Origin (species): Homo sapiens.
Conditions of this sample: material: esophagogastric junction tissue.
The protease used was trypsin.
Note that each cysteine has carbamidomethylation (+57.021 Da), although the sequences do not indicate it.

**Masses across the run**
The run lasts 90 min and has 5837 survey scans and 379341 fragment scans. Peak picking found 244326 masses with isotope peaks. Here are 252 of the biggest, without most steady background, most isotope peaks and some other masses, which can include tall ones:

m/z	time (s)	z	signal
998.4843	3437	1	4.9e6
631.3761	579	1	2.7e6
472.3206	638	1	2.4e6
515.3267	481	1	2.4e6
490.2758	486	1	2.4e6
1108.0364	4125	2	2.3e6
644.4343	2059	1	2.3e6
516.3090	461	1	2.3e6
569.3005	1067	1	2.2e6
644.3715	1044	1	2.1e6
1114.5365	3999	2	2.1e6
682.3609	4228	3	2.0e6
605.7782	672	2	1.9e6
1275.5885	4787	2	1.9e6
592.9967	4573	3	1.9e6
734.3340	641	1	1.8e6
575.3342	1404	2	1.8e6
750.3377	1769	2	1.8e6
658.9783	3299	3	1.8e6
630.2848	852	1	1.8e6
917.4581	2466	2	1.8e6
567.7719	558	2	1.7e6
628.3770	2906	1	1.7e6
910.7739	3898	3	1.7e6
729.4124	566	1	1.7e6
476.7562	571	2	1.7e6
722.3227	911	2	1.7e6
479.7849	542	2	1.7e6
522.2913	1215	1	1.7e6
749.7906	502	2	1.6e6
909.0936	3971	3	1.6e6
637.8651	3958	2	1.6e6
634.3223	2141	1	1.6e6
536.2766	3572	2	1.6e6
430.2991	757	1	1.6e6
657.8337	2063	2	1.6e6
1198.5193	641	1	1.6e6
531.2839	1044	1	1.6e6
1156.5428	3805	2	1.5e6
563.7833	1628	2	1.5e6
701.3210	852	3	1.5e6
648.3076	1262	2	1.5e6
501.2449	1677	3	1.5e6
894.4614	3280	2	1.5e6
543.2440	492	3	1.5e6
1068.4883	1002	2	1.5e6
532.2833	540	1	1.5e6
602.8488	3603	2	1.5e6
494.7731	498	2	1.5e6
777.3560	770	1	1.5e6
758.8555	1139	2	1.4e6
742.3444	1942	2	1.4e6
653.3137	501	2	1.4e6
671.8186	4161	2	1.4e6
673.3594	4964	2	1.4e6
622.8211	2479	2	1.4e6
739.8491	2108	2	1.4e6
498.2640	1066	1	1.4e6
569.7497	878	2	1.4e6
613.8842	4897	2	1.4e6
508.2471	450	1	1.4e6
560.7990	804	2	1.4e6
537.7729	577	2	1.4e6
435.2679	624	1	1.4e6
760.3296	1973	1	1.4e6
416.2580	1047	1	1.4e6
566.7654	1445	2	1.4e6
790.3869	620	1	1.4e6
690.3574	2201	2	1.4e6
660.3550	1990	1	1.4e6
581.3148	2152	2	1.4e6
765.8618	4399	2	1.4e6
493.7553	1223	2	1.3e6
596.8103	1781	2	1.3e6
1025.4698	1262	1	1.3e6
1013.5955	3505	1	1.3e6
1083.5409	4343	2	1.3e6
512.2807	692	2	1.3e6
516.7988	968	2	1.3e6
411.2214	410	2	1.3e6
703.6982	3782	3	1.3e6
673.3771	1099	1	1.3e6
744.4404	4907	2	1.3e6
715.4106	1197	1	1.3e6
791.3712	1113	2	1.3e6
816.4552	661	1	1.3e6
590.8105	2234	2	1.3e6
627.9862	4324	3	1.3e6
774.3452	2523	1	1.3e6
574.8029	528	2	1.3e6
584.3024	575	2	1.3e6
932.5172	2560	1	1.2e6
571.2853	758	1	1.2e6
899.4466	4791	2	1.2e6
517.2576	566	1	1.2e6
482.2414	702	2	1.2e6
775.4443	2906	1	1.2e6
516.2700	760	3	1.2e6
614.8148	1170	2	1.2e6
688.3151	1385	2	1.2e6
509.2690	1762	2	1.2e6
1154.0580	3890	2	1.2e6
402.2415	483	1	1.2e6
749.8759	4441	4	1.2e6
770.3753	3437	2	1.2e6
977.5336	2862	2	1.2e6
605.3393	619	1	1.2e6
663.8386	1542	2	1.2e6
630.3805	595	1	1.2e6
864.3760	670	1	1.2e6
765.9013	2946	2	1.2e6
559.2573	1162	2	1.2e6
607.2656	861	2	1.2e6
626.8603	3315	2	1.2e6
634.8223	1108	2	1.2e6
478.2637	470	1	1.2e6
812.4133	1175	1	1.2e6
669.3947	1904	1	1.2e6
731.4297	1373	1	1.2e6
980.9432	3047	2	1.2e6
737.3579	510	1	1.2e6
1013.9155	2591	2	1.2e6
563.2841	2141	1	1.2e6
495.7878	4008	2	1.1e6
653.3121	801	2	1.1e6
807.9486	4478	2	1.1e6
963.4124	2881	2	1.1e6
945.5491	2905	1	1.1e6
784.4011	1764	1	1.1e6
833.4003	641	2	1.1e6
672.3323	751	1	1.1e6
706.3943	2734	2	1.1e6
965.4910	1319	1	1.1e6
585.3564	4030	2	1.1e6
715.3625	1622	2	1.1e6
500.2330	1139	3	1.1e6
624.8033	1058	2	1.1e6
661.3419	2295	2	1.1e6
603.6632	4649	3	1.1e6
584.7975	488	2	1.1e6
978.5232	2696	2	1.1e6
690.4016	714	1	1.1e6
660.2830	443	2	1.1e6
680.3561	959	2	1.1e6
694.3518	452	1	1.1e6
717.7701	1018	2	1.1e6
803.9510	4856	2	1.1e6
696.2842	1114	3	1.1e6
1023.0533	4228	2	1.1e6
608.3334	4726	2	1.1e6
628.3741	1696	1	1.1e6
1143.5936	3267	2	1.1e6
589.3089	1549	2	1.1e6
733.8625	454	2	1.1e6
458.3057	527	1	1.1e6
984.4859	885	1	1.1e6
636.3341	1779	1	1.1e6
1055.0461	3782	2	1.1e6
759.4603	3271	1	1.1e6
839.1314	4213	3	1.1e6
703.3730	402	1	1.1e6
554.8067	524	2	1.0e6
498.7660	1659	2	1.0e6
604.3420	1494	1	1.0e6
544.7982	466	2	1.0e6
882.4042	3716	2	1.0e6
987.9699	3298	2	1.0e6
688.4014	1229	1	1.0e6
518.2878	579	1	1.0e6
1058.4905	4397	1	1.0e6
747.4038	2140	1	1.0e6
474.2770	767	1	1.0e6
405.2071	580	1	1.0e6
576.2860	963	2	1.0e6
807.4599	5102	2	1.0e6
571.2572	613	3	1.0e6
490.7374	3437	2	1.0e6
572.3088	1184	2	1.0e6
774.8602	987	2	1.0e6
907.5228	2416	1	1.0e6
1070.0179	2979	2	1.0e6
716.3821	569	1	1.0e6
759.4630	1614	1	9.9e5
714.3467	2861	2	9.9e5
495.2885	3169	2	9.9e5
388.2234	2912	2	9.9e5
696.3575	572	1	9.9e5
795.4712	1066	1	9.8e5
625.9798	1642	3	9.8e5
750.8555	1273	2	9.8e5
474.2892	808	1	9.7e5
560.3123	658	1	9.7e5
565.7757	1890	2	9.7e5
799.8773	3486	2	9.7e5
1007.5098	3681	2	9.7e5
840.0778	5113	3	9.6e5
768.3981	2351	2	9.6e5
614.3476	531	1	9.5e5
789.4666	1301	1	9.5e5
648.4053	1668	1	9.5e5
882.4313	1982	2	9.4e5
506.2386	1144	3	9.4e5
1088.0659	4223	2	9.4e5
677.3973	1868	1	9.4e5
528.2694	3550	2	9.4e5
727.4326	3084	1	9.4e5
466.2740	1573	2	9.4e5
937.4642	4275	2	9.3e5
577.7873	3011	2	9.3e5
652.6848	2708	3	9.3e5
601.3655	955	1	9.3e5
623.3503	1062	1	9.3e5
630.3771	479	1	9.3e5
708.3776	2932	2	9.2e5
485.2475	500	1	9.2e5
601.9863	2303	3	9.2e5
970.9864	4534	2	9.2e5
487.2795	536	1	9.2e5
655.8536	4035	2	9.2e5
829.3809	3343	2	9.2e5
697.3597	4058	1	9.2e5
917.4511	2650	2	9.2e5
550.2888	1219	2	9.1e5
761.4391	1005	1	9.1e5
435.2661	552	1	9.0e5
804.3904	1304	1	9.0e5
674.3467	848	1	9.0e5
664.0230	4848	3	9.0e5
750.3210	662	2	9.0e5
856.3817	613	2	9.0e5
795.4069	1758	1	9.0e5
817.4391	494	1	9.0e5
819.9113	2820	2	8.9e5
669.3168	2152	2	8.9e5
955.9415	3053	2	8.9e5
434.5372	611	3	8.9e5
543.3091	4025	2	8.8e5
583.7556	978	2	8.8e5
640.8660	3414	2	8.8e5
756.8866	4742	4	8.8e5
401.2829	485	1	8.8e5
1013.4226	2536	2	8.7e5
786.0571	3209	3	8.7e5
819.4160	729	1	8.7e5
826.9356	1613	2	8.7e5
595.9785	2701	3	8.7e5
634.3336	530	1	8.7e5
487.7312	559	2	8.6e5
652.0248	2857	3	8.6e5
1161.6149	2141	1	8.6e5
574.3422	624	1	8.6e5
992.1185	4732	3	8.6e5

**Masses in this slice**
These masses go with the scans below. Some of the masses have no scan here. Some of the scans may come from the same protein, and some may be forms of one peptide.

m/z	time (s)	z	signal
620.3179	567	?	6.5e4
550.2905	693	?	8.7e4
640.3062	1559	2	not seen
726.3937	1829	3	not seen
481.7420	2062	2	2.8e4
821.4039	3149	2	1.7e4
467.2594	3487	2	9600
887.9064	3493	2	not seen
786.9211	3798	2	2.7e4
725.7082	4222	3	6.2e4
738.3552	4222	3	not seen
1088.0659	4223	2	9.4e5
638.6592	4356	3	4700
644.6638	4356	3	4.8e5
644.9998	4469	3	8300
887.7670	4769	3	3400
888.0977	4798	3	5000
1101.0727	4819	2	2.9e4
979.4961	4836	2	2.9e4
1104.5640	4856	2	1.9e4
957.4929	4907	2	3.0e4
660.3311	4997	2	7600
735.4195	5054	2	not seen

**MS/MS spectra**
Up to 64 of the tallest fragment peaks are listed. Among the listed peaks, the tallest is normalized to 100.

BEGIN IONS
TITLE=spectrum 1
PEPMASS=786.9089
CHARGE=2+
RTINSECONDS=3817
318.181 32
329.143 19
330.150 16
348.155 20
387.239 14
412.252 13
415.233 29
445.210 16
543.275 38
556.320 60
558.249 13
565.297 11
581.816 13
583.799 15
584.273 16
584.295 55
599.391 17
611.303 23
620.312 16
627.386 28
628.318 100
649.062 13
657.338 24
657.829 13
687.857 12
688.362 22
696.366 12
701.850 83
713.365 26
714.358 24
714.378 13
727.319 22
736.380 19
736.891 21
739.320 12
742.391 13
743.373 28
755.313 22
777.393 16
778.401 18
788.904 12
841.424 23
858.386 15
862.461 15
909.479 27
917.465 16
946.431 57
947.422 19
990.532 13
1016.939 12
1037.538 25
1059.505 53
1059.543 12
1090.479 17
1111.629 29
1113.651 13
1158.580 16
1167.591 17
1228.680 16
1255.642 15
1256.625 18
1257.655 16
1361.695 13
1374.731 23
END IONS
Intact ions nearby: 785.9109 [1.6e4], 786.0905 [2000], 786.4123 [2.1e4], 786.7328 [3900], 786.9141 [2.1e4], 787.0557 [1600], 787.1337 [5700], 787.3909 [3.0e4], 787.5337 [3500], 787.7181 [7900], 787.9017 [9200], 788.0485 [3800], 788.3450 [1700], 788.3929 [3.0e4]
Peak annotations: 628.32 y11++, 701.85 y12++, 946.43 y8+, 1059.51 y9+, 543.28 y5+, 318.18 b3+, 415.23 b4+, 627.39 b6+, 713.37 internal PVLCKD, 329.14 y3-H2O+, 778.40 p-NH3++, 599.39 a6+, 1158.58 y10+, 1255.64 y11+, 387.24 a4+, 742.39 b13++
Candidate peptides:
* GIFPVLCKDPVQEA	secure
Source protein: Pyruvate kinase PKM (PKM, P14618)

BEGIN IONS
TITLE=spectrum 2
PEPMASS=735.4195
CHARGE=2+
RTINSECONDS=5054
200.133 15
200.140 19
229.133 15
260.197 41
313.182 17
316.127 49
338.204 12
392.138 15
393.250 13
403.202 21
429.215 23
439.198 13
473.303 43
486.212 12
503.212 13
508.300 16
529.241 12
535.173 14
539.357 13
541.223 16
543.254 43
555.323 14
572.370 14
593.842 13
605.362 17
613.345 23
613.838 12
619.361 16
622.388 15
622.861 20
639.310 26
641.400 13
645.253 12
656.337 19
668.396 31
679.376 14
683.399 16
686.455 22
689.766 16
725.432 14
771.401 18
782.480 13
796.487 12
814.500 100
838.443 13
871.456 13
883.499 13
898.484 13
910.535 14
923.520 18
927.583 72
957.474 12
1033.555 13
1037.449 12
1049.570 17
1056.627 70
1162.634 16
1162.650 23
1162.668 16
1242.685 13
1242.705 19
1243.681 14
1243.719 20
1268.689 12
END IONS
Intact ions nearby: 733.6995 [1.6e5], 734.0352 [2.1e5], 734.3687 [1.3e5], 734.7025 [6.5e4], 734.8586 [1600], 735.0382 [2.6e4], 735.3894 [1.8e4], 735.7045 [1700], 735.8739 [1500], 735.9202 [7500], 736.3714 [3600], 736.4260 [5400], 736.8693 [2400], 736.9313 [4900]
Peak annotations: 814.50 y7+, 927.58 y8+, 1056.63 y9+, 473.30 y4+, 543.25 b4+, 260.20 y2+, 639.31 b5-NH3+, 613.35 y10-NH3++, 429.22 internal LWE, 1243.72 y10+ iso1, 1242.71 y10+, 200.14 a2+, 656.34 b5+, 572.37 y5+, 796.49 y7-H2O+
Candidate peptides:
* NLWELELVNVLK	secure
Source protein: Ankyrin repeat and SAM domain-containing protein 1A (ANKS1A, Q92625)

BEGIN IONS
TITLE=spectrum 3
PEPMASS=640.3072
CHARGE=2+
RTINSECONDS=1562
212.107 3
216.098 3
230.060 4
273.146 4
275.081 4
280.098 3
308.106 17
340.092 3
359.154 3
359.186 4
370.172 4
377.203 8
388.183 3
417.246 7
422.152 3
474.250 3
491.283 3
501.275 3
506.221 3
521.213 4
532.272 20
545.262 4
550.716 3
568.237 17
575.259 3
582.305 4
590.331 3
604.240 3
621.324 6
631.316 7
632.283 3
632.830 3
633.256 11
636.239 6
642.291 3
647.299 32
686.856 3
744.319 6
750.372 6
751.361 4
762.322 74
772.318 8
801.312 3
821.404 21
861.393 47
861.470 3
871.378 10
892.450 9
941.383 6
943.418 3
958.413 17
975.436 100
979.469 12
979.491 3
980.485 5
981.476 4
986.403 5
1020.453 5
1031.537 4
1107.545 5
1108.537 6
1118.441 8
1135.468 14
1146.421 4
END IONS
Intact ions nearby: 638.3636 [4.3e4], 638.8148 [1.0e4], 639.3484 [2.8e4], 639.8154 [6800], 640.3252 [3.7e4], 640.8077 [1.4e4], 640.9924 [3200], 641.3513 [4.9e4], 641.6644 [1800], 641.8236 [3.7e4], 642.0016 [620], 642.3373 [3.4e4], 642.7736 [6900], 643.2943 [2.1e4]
Peak annotations: 821.40 y7+, 979.47 y9+, 892.45 y8+, 772.32 b9-H2O+, 377.20 y3+, 631.32 p-H2O++, 750.37 y6+, 621.32 y5+, 1107.55 y11+, 359.19 y3-H2O+, 370.17 b5-H2O+, 545.26 y11-H2O++, 212.11 b3-H2O+, 388.18 b5+
Candidate peptides:
* ATGASAAEMIETK	secure
Source protein: Ankyrin repeat and SAM domain-containing protein 1A (ANKS1A, Q92625)

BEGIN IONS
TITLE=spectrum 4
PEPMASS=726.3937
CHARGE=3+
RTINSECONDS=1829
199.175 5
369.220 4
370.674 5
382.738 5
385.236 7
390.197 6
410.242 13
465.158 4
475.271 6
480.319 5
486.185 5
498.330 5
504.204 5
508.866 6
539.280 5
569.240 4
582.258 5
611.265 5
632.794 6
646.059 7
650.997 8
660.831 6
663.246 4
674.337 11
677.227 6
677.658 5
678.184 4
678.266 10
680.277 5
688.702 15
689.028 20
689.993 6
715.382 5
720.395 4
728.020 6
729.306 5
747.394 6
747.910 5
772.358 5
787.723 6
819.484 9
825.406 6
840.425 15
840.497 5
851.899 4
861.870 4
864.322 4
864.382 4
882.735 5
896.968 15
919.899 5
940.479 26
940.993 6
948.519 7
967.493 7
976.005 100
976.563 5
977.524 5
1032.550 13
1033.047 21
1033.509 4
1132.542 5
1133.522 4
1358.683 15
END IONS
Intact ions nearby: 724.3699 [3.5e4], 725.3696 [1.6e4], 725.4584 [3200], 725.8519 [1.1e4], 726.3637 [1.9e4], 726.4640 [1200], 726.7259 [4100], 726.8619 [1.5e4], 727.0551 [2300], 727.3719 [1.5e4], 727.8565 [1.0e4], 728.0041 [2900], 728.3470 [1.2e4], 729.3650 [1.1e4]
Peak annotations: 976.01 y17++, 940.48 y16++, 1033.05 y18++ iso1, 896.97 y15++, 688.70 y18+++, 1358.68 b12+, 840.43 y14++, 410.24 y7++, 1032.55 y18++, 819.48 y7+, 967.49 y17-NH3++, 948.52 y8+, 747.39 y12++, 660.83 y11-NH3++, 840.50 b8+, 498.33 b5+, 539.28 y9++, 480.32 b5-H2O+, 720.40 p-H2O+++, 369.22 y3+
Candidate peptides:
* IIASLADRPYEEPPQKPPR	secure
Source protein: Ankyrin repeat and SAM domain-containing protein 1A (ANKS1A, Q92625)

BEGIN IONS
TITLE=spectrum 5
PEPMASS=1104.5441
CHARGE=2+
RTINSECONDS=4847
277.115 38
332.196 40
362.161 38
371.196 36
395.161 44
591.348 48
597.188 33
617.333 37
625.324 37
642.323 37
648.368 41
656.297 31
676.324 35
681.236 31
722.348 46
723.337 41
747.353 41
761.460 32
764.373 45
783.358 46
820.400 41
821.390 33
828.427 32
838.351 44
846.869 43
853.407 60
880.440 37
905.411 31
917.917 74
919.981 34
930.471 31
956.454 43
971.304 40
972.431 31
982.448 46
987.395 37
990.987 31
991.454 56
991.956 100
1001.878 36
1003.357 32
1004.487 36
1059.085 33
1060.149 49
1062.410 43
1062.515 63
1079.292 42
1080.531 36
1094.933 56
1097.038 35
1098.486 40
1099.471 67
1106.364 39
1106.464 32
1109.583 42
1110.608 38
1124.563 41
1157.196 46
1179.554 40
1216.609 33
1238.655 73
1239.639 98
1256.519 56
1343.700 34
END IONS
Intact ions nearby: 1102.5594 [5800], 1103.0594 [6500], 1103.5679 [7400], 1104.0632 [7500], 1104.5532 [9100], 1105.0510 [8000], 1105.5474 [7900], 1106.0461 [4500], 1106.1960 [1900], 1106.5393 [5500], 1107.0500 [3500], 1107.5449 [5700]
Peak annotations: 991.96 y17++ iso1, 917.92 y16++, 1238.66 y11+, 1099.47 b9+, 853.41 y15++, 991.45 y17++, 591.35 y5+, 982.45 y17-H2O++, 1109.58 y10+, 648.37 y6+, 761.46 y7+
Candidate peptides:
* LIFESCGYEANYLGSMLIK	probable
Source protein: Ankyrin repeat and SAM domain-containing protein 1A (ANKS1A, Q92625)

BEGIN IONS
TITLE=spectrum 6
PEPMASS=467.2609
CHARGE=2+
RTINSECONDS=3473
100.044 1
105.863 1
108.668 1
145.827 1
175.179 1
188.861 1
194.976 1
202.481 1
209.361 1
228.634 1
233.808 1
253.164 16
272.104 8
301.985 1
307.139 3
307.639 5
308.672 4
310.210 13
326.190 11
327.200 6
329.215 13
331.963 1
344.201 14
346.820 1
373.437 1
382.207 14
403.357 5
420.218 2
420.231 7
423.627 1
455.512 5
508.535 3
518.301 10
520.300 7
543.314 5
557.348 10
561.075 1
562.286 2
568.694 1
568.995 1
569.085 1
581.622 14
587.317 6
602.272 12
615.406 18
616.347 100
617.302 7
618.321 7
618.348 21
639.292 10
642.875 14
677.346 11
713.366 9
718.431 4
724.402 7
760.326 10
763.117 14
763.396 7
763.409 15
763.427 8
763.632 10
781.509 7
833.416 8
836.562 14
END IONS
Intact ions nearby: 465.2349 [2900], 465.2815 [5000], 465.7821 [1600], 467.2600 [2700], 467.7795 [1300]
Against scan 1, this peptide measures about 639.30 Da lighter. Moved by the same mass, divided by the ion's charge: that scan's y8+ to 307.14 (y2+ here), y11+ to 616.35 (y5+ here), y11++ to 308.67 (y5++ here), y12++ to 382.21 (y6++ here).
Peak annotations: 616.35 y5+, 763.41 y6+, 382.21 y6++, 310.21 internal PVL, 420.23 y3+, 308.67 y5++, 307.14 y2+
Candidate peptides:
* GIFPVLCK	probable
Source protein: Pyruvate kinase PKM (PKM, P14618)

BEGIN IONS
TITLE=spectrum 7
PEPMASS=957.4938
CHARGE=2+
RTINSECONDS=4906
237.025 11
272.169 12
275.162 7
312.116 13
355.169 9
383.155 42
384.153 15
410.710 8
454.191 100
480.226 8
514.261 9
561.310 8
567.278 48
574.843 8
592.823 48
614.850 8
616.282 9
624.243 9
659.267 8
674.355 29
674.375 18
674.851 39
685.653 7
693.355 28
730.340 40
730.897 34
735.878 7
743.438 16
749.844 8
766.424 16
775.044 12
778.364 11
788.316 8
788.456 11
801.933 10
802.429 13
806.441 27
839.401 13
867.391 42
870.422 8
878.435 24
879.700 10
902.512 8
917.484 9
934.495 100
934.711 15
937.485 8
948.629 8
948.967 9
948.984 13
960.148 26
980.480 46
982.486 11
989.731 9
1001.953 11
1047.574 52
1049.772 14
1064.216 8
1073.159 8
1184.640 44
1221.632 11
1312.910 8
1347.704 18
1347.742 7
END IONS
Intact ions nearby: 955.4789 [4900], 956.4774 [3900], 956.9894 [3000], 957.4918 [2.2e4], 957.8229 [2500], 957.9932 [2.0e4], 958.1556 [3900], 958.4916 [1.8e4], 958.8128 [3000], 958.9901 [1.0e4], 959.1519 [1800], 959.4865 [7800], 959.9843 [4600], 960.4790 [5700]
Peak annotations: 454.19 b5+, 934.50 y7+, 1047.57 y8+, 567.28 b6+, 592.82 y9++, 980.48 b9+, 1184.64 y9+, 383.16 b4+, 867.39 b8+, 730.34 b7+, 674.85 y10++ iso1, 730.90 y11++, 674.36 y10++, 693.36 y5+, 806.44 y6+, 1347.70 y10+, 312.12 b3+, 948.98 p-NH3++, 839.40 a8+, 802.43 y13++ iso1, 1221.63 b11+, 801.93 y13++
Candidate peptides:
* [-18.0106]-EAEAAIYHLQLFEELR	favoured
Source protein: Pyruvate kinase PKM (PKM, P14618), if the peptide is right

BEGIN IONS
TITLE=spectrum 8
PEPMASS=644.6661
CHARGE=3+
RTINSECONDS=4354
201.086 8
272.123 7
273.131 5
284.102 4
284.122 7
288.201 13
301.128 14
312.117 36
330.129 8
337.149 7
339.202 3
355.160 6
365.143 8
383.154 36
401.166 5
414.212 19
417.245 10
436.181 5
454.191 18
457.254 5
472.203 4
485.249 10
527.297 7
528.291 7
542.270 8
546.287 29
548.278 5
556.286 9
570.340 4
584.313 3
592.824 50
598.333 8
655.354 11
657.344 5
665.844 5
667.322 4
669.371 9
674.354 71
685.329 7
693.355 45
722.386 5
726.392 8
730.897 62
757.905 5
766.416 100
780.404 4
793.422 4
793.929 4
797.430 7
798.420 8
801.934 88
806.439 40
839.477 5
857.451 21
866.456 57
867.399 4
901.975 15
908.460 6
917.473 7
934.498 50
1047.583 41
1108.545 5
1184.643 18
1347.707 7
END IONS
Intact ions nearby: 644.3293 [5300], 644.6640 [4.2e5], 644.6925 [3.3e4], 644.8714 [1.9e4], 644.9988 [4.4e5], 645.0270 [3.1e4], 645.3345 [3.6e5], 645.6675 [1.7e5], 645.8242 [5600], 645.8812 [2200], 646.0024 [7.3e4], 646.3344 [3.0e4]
Peak annotations: 766.42 y12++, 801.93 y13++, 674.35 y10++, 730.90 y11++, 866.46 y14++, 934.50 y7+, 592.82 y9++, 693.36 y5+, 1047.58 y8+, 806.44 y6+, 383.15 b4-H2O+, 312.12 b3-H2O+, 546.29 y4+, 857.45 y14-H2O++, 414.21 internal IYH, 454.19 b5-H2O+, 1184.64 y9+, 901.98 y15++, 301.13 internal YH, 288.20 y2+, 485.25 internal AIYH, 417.25 y3+, 542.27 internal YHLQ, 201.09 b2+, 330.13 b3+, 272.12 internal AEA, 917.47 y7-NH3+, 1347.71 y10+, 527.30 internal IYHL, 665.84 y10-NH3++, 1108.55 b10-H2O+, 757.91 y12-NH3++, 722.39 y11-NH3++, 401.17 b4+, 472.20 b5+, 867.40 b8-H2O+, 793.93 y13-NH3++ iso1, 793.42 y13-NH3++, 584.31 y9-NH3++
Candidate peptides:
* EAEAAIYHLQLFEELR	secure
Source protein: Pyruvate kinase PKM (PKM, P14618)

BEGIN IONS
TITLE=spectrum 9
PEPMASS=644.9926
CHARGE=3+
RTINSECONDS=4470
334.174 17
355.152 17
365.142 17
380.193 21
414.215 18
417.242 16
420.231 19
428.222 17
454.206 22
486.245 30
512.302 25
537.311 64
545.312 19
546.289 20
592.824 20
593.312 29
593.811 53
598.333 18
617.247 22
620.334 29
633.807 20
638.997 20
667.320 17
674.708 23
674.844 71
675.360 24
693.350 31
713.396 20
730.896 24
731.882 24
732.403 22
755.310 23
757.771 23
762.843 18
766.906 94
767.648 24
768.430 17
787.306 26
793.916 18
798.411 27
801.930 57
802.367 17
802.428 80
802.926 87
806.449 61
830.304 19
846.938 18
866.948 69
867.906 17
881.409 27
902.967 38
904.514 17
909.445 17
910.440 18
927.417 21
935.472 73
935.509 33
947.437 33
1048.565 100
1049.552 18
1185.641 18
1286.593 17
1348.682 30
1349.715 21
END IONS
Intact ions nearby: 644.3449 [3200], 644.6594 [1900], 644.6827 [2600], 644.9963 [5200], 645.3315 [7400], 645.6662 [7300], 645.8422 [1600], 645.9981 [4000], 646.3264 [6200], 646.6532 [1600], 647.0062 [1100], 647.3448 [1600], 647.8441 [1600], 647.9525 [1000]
Compared with scan 8, the neutral mass is about 0.98 Da heavier. Recurring here: scan 8's y3+, y4+, y5+ and y6+. Shifted by that mass, divided by the ion's charge: that scan's y7+ to 935.47, y8+ to 1048.57, y9+ to 1185.64, y9++ to 593.31, y10+ to 1348.68.
Peak annotations: 1048.57 y8+, 766.91 y12++, 802.93 y13++ iso1, 802.43 y13++, 935.47 y7+, 674.84 y10++, 866.95 y14++, 806.45 y6+, 693.35 y5+, 1348.68 y10+, 593.31 y9++, 380.19 internal HLQ[+0.9840], 639.00 p-H2O+++, 546.29 y4+, 414.22 internal IYH, 793.92 y13-NH3++, 1185.64 y9+, 417.24 y3+
Candidate peptides:
* EAEAAIYHLQ[+0.9840]LFEELR	secure
Source protein: Pyruvate kinase PKM (PKM, P14618)

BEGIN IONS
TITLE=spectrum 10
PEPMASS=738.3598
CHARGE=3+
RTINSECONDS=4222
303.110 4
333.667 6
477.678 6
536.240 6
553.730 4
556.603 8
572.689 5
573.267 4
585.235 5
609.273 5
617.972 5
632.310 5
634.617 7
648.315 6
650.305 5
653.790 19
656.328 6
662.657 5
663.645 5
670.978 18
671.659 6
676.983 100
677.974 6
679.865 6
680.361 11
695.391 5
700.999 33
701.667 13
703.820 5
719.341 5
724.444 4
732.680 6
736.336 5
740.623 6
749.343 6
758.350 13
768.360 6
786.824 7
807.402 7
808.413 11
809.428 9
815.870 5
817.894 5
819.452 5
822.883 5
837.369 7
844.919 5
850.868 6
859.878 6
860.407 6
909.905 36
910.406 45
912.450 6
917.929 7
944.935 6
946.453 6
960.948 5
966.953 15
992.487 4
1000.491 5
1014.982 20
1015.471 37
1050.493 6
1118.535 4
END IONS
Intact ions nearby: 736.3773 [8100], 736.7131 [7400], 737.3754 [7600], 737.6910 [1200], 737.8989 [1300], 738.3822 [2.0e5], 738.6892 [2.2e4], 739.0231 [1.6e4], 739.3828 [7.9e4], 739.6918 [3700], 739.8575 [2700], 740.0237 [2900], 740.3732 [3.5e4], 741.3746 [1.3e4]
Peak annotations: 676.98 y20+++, 910.41 y18++ iso1, 909.91 y18++, 1014.98 y20++, 758.35 y15++, 808.41 y8+, 680.36 y6+, 1050.49 y21++, 749.34 y15-H2O++, 732.68 p-NH3+++, 850.87 y17-NH3++, 815.87 y16++, 650.31 y13-H2O++
Candidate peptides:
* LAPITSDPTEATAVGAVEASFK with a potassium ion in place of a proton (+37.956 Da) (unlocalised)	uncertain
Source protein: Pyruvate kinase PKM (PKM, P14618), if the peptide is right

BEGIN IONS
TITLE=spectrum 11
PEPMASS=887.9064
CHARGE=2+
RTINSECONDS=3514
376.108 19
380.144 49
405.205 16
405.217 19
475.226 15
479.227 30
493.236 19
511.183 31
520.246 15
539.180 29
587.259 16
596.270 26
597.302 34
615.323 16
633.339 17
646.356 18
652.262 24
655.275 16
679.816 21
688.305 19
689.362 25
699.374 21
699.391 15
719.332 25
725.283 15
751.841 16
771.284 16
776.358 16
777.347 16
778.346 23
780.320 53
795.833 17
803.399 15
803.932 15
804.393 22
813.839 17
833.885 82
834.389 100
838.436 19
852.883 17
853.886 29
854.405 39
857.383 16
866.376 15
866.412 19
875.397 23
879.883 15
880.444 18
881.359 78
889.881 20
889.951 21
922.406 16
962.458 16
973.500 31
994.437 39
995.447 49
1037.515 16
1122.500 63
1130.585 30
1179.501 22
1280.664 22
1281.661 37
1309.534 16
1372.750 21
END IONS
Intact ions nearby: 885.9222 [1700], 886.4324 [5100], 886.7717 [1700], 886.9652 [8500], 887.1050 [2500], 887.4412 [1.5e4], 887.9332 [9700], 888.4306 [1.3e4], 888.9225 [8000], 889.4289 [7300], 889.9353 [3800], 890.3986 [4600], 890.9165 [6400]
Peak annotations: 875.40 b9+, 778.35 b8+, 405.22 b4+, 857.38 b9-H2O+, 520.25 b5+, 803.40 y7+
Candidate peptides:
* ALGYDGNSPPSVPSWLD	uncertain
Source protein: Ankyrin repeat and SAM domain-containing protein 1A (ANKS1A, Q92625), if the peptide is right

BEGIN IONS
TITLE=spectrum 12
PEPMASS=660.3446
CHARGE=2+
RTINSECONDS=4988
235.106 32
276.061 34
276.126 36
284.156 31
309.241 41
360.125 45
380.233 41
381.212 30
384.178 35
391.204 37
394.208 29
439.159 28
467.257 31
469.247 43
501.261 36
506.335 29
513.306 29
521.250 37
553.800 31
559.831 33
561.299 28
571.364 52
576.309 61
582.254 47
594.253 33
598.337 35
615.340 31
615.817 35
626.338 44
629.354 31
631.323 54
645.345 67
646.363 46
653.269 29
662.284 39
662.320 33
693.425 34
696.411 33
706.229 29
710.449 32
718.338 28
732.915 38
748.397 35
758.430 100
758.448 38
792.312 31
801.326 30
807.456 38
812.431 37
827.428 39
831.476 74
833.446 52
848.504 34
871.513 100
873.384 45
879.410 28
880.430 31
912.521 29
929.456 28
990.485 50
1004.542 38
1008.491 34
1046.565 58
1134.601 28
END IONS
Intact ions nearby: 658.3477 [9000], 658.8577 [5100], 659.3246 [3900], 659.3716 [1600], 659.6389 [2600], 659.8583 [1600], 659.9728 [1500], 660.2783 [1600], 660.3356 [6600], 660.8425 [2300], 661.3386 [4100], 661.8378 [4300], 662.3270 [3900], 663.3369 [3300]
Peak annotations: 871.51 y7+, 645.35 y5+, 360.13 b3-H2O+, 758.45 y6+, 235.11 a2+
Candidate peptides:
* DFDALILDLER	probable
Source protein: Rho GTPase-activating protein SYDE1 (SYDE1, Q6ZW31)

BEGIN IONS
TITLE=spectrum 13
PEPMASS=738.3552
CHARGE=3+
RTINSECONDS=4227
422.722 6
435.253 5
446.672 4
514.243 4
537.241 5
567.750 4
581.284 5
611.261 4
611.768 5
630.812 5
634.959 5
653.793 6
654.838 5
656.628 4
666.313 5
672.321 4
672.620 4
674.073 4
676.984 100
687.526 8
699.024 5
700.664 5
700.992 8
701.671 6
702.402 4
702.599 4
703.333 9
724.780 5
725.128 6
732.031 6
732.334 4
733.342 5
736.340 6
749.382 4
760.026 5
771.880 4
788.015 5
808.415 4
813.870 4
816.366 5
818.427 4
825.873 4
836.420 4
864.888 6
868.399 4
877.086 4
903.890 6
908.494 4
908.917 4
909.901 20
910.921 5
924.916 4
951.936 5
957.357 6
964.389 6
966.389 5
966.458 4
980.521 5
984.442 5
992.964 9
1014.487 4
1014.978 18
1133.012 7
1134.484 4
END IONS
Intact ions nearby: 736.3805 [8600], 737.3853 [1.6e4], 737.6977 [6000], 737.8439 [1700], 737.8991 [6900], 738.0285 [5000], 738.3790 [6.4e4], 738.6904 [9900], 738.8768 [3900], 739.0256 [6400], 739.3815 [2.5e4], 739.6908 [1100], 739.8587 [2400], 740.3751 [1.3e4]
Peak annotations: 676.98 y20+++, 909.90 y18++, 1014.98 y20++, 700.99 y21+++ iso1, 581.28 y5+, 700.66 y21+++, 966.46 y19++, 808.42 y8+, 1134.48 b11+
Candidate peptides:
* LAPITSDPTEATAVGAVEASFK plus a calcium ion in place of two protons (+37.947 Da), site not determined	uncertain
Source protein: Pyruvate kinase PKM (PKM, P14618), if the peptide is right

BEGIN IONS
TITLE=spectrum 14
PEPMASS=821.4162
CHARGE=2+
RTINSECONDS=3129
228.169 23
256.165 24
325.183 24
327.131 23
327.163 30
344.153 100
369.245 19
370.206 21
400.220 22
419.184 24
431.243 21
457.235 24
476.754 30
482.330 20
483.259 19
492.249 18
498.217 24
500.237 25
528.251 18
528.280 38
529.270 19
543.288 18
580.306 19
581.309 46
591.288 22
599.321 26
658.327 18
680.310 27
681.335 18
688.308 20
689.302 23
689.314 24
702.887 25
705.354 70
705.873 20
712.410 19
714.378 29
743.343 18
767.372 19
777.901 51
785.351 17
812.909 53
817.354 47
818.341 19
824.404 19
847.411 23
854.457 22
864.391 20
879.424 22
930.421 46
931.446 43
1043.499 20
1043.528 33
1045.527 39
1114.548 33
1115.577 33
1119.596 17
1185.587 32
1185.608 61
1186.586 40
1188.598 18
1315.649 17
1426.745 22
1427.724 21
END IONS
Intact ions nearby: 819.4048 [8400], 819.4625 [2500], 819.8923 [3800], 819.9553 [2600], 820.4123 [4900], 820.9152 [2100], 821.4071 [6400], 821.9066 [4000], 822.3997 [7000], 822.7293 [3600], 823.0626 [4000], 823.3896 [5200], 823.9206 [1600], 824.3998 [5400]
Peak annotations: 344.15 b3+, 705.35 y13-NH3++, 812.91 p-NH3++, 777.90 y14++, 817.35 y7+, 930.42 y8+, 581.31 b6-H2O+, 1186.59 y11+ iso1, 528.28 b5+, 1043.53 y9+, 1114.55 y10+, 1185.59 y11+, 599.32 b6+, 457.24 b4+, 256.17 internal IAA, 327.13 b3-NH3+, 1426.75 y13+, 370.21 internal QQI, 688.31 y6+, 712.41 b7+, 1188.60 b11-H2O+
Candidate peptides:
* SQQIAALIEDHMTGK	secure
Source protein: Ankyrin repeat and SAM domain-containing protein 1A (ANKS1A, Q92625)

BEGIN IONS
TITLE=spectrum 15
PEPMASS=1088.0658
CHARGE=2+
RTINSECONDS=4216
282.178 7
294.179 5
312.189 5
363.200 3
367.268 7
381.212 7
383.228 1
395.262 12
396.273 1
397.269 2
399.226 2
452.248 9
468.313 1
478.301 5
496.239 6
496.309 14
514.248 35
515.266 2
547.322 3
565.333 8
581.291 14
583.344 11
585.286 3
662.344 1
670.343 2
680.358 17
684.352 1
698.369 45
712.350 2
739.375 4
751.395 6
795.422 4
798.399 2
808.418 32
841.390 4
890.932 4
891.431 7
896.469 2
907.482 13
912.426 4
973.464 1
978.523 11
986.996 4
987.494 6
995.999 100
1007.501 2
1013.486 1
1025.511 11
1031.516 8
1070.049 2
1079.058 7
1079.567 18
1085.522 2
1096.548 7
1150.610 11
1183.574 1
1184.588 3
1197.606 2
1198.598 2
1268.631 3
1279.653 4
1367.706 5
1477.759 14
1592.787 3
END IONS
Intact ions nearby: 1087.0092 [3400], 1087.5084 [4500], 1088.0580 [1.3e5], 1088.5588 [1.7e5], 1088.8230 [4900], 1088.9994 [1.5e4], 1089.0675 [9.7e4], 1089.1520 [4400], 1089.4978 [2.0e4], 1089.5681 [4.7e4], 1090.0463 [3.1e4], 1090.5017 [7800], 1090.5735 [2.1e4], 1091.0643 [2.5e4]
Peak annotations: 996.00 y20++, 698.37 b7+, 514.25 internal PITSD, 808.42 y8+, 1079.57 y11+, 680.36 y6+, 496.31 b5+, 1477.76 y15+, 581.29 y5+, 907.48 y9+, 395.26 b4+, 978.52 y10+, 1150.61 y12+, 583.34 b6+, 1025.51 b10+, 452.25 y4+, 565.33 b6-H2O+, 1031.52 y21++, 1079.06 p-H2O++, 367.27 a4+, 282.18 b3+, 381.21 y3+, 891.43 y18++ iso1, 1096.55 b11+, 751.40 y7+, 987.49 y20-NH3++, 294.18 y2+, 478.30 b5-H2O+, 312.19 internal PIT, 1367.71 b14+, 890.93 y18++, 987.00 y20-H2O++, 739.38 y15++, 1279.65 y13+, 795.42 b8+, 1592.79 y16+, 1268.63 b13+, 363.20 y3-H2O+, 1007.50 b10-H2O+, 896.47 b9+, 1197.61 b12+, 662.34 y6-H2O+, 383.23 internal APIT, 468.31 a5+
Candidate peptides:
* LAPITSDPTEATAVGAVEASFK	secure
Source protein: Pyruvate kinase PKM (PKM, P14618)

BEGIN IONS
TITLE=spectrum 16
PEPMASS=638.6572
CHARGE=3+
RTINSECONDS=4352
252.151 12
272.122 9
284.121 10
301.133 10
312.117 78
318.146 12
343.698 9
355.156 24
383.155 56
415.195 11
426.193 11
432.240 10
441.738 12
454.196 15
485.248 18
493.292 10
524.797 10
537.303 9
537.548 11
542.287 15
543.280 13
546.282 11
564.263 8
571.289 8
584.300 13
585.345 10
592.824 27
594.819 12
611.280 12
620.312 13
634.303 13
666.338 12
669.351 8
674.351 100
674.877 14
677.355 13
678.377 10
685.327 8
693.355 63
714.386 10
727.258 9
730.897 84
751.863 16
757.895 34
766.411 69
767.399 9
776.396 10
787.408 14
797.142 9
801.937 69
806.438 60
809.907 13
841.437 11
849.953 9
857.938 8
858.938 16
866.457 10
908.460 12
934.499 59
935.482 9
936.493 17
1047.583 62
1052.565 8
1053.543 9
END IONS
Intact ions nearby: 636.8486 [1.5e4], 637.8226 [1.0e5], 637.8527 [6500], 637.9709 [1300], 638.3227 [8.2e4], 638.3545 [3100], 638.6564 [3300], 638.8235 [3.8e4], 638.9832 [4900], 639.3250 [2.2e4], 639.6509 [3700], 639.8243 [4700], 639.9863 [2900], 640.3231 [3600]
Compared with scan 8, this peptide measures about 18.03 Da lighter. Shared peaks include that scan's y7+, y8+, y9++, y10++, y11++, y12++, y13++ and y14++.
Peak annotations: 674.35 y10++, 730.90 y11++, 312.12 b3+, 801.94 y13++, 766.41 y12++, 693.36 y5+, 1047.58 y8+, 806.44 y6+, 934.50 y7+, 383.16 b4+, 757.90 y12-NH3++, 592.82 y9++, 485.25 internal AIYH, 454.20 b5+, 546.28 y4+, 866.46 y14++, 284.12 a3+, 272.12 internal AEA, 857.94 y14-NH3++
Candidate peptides:
* [-18.0106]-EAEAAIYHLQLFEELR	favoured
Source protein: Pyruvate kinase PKM (PKM, P14618), if the peptide is right

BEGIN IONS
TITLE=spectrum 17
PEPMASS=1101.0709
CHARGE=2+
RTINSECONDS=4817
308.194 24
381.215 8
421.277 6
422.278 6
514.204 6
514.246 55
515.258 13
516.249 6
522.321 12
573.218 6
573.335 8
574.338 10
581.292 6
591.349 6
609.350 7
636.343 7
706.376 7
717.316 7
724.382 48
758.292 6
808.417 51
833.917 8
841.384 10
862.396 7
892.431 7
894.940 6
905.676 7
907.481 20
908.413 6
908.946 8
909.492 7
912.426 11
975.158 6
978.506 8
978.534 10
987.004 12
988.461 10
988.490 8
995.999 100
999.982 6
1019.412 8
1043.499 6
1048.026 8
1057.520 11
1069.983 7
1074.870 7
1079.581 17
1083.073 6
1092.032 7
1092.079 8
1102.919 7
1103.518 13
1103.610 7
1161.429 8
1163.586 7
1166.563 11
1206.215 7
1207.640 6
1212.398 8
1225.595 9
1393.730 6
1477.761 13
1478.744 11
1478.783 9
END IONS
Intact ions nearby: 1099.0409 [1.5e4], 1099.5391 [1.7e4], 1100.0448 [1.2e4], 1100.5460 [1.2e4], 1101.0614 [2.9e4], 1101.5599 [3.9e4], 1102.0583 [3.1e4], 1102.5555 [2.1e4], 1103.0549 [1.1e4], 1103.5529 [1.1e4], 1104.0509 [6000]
Relative to scan 15, the neutral mass is about 26.01 Da heavier. Recurring here: scan 15's y3+, y5+, y8+, y9+, y10+, y11+, y15+ and y20++. Moved by the same mass: that scan's b3+ to 308.19, b4+ to 421.28, b5+ to 522.32, b6+ to 609.35, b7+ to 724.38.
Peak annotations: 996.00 y20++, 514.25 internal PITSD, 808.42 y8+, 724.38 b7+, 308.19 b3+, 907.48 y9+, 1079.58 y11+, 1477.76 y15+, 987.00 y20-H2O++, 522.32 b5+, 978.53 y10+, 381.22 y3+, 1092.08 p-H2O++, 609.35 b6+, 706.38 b7-H2O+, 581.29 y5+, 421.28 b4+, 591.35 b6-H2O+, 1393.73 b14+
Candidate peptides:
* [+26.0157]-LAPITSDPTEATAVGAVEASFK	probable
Source protein: Pyruvate kinase PKM (PKM, P14618)

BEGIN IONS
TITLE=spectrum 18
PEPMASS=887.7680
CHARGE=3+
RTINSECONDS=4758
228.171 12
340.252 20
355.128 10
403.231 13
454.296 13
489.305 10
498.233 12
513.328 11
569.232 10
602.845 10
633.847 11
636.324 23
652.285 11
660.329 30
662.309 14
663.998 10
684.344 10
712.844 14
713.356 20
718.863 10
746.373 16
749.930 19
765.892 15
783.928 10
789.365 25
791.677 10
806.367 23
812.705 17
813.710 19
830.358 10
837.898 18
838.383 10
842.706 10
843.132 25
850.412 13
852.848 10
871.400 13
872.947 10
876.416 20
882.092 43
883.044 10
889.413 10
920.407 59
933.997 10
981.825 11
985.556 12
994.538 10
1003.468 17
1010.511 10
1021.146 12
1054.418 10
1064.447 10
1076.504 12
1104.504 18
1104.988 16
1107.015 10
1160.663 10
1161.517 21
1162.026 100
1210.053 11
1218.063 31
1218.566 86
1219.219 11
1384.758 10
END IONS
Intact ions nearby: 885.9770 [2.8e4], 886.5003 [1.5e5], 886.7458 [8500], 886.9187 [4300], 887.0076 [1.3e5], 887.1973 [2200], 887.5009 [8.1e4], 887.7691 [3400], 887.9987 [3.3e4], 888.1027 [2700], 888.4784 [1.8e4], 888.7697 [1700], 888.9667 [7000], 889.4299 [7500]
Peak annotations: 1218.57 y21++ iso1, 920.41 y7+, 882.09 p-NH3+++, 1218.06 y21++, 660.33 y5+, 789.37 y6+, 636.32 b11++, 1161.52 y20++, 837.90 y14++, 1104.50 y19++, 454.30 b4+, 403.23 y3+, 684.34 b12-NH3++
Candidate peptides:
* LLLNGFDDVHFLGSNVMEEQDLR	probable
Source protein: Ankyrin repeat and SAM domain-containing protein 1A (ANKS1A, Q92625)

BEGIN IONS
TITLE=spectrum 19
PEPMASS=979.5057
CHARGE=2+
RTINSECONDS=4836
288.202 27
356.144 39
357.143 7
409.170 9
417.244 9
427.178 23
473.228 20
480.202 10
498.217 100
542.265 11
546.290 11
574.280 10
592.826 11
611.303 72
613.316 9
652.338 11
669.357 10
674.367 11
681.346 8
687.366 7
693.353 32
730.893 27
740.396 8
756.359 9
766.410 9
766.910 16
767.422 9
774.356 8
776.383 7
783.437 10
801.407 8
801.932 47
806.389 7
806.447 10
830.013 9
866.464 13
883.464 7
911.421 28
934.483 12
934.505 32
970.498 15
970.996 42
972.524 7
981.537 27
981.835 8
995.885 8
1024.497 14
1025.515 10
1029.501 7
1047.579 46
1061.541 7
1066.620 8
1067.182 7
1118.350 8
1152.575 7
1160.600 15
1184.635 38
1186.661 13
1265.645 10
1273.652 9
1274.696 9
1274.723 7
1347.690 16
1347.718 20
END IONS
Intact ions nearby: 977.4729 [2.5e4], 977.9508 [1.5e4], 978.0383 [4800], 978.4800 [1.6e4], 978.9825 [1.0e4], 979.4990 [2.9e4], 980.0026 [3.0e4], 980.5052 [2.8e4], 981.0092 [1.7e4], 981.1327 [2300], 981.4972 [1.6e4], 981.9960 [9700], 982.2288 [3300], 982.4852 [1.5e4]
Relative to scan 8, the neutral mass is about 26.02 Da heavier. The peaks in common include scan 8's y9+, y9++, y10+, y10++, y11++, y12++, y13++ and y14++. Shifted by that mass: scan 8's b3+ to 356.14, b4+ to 427.18, b5+ to 498.22.
Peak annotations: 498.22 b5+, 611.30 b6+, 801.93 y13++, 1047.58 y8+, 971.00 p-NH3++, 356.14 b3+, 1184.64 y9+, 934.51 y7+, 693.35 y5+, 911.42 b8+, 730.89 y11++, 288.20 y2+, 427.18 b4+, 1347.72 y10+, 766.91 y12++ iso1, 970.50 p-H2O++, 1024.50 b9+, 866.46 y14++, 592.83 y9++, 674.37 y10++, 546.29 y4+, 806.45 y6+, 1265.65 b11+, 480.20 b5-H2O+, 417.24 y3+, 409.17 b4-H2O+, 766.41 y12++, 756.36 b7-H2O+, 774.36 b7+, 1152.58 b10+
Candidate peptides:
* [+26.0157]-EAEAAIYHLQLFEELR	probable
Source protein: Pyruvate kinase PKM (PKM, P14618)

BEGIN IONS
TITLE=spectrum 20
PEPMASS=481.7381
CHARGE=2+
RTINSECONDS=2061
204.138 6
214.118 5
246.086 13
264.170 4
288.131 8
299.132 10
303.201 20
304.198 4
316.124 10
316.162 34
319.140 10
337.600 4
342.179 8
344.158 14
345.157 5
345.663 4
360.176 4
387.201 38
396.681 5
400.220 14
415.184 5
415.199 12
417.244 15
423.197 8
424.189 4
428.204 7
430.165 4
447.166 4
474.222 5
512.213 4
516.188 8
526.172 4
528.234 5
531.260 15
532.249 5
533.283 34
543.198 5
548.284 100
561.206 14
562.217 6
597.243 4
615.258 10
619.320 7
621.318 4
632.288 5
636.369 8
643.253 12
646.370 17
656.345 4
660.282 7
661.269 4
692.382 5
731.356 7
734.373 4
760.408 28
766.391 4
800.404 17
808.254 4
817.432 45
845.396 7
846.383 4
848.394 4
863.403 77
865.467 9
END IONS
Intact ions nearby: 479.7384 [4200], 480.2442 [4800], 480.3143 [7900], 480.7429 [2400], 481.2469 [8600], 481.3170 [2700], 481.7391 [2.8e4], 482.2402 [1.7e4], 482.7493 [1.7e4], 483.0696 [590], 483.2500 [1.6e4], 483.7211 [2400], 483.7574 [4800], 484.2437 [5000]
Peak annotations: 548.28 y5+, 863.40 y8+, 387.20 a4+, 316.16 a3+, 303.20 y3+, 417.24 y4+, 531.26 y5-NH3+, 400.22 y4-NH3+, 344.16 b3+, 643.25 b6-NH3+, 415.20 b4+, 660.28 b6+, 619.32 y6+, 632.29 a6+, 345.16 internal MNV, 214.12 internal NV, 846.38 y8-NH3+, 447.17 internal N[-17.0265]FAM, 766.39 y7+
Candidate peptides:
* VN[-17.0265]FAMNVGK	favoured
Source protein: Pyruvate kinase PKM (PKM, P14618), if the peptide is right

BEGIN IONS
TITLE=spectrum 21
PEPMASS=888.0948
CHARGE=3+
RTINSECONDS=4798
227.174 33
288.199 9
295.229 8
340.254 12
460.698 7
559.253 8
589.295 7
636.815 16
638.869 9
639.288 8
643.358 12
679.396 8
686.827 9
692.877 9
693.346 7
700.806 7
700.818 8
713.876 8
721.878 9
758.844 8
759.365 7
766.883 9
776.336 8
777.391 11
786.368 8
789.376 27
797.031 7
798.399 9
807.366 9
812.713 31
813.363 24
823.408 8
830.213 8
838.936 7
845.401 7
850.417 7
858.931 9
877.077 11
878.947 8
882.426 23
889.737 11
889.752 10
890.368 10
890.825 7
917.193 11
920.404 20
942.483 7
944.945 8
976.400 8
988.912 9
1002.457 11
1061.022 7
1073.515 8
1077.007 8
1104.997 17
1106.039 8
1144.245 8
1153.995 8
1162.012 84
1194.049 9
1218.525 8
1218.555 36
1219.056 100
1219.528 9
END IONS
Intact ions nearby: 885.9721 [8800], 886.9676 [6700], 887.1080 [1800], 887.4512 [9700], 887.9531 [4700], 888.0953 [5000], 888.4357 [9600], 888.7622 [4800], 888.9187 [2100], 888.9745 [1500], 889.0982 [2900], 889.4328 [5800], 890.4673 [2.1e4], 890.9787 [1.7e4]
Relative to scan 18, this peptide measures about 0.98 Da heavier. Recurring here: scan 18's y6+ and y7+. Shifted by that mass, divided by the ion's charge: scan 18's b11++ to 636.82, y20++ to 1162.01, y21++ to 1218.56.
Peak annotations: 1219.06 y21++ iso1, 1162.01 y20++, 1218.56 y21++, 227.17 b2+, 789.38 y6+, 882.43 p-NH3+++, 920.40 y7+, 636.82 b11++, 340.25 b3+, 1002.46 y17++, 288.20 y2+, 686.83 y12-H2O++, 721.88 b13++, 639.29 y11++, 944.95 y16++, 693.35 b12++
Candidate peptides:
* LLLN[+0.9840]GFDDVHFLGSNVMEEQDLR	uncertain
Source protein: Ankyrin repeat and SAM domain-containing protein 1A (ANKS1A, Q92625), if the peptide is right

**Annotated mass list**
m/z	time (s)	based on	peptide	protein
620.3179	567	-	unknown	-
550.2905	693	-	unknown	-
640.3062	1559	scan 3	ATGASAAEMIETK	ANKS1A
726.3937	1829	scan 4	IIASLADRPYEEPPQKPPR	ANKS1A
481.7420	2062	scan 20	VN[-17.0265]FAMNVGK (uncertain)	PKM, if the peptide is right
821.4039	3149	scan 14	SQQIAALIEDHMTGK	ANKS1A
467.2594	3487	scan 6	GIFPVLCK	PKM
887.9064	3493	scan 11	ALGYDGNSPPSVPSWLD (uncertain)	ANKS1A, if the peptide is right
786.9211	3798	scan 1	GIFPVLCKDPVQEA	PKM
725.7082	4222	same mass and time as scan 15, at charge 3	LAPITSDPTEATAVGAVEASFK	PKM
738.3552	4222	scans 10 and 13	LAPITSDPTEATAVGAVEASFK with a potassium ion in place of a proton (+37.956 Da); the site is not settled (only a guess)	PKM, if the peptide is right
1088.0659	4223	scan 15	LAPITSDPTEATAVGAVEASFK	PKM
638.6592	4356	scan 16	[-18.0106]-EAEAAIYHLQLFEELR (uncertain)	PKM, if the peptide is right
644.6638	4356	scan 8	EAEAAIYHLQLFEELR	PKM
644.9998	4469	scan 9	EAEAAIYHLQ[+0.9840]LFEELR	PKM
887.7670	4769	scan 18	LLLNGFDDVHFLGSNVMEEQDLR	ANKS1A
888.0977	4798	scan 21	LLLN[+0.9840]GFDDVHFLGSNVMEEQDLR (uncertain)	ANKS1A, if the peptide is right
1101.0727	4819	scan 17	[+26.0157]-LAPITSDPTEATAVGAVEASFK	PKM
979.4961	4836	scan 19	[+26.0157]-EAEAAIYHLQLFEELR	PKM
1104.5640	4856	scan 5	LIFESCGYEANYLGSMLIK	ANKS1A
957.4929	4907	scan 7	[-18.0106]-EAEAAIYHLQLFEELR (uncertain)	PKM, if the peptide is right
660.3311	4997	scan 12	DFDALILDLER	SYDE1
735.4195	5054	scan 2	NLWELELVNVLK	ANKS1A

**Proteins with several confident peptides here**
- Scans 1, 6, 8, 9, 15, 17 and 19: 4 peptides of Pyruvate kinase PKM (PKM, P14618). These scans cover residues 384-399, 401-422 and 468-481 of its 531 residues. Scans 7, 10, 13, 16 and 20 may belong here too.
- Scans 2, 3, 4, 5, 14 and 18: 6 peptides of Ankyrin repeat and SAM domain-containing protein 1A (ANKS1A, Q92625). These scans cover residues 295-309, 717-739, 804-815, 825-843, 935-953 and 1073-1085 of its 1134 residues. Scans 11 and 21 may belong here too.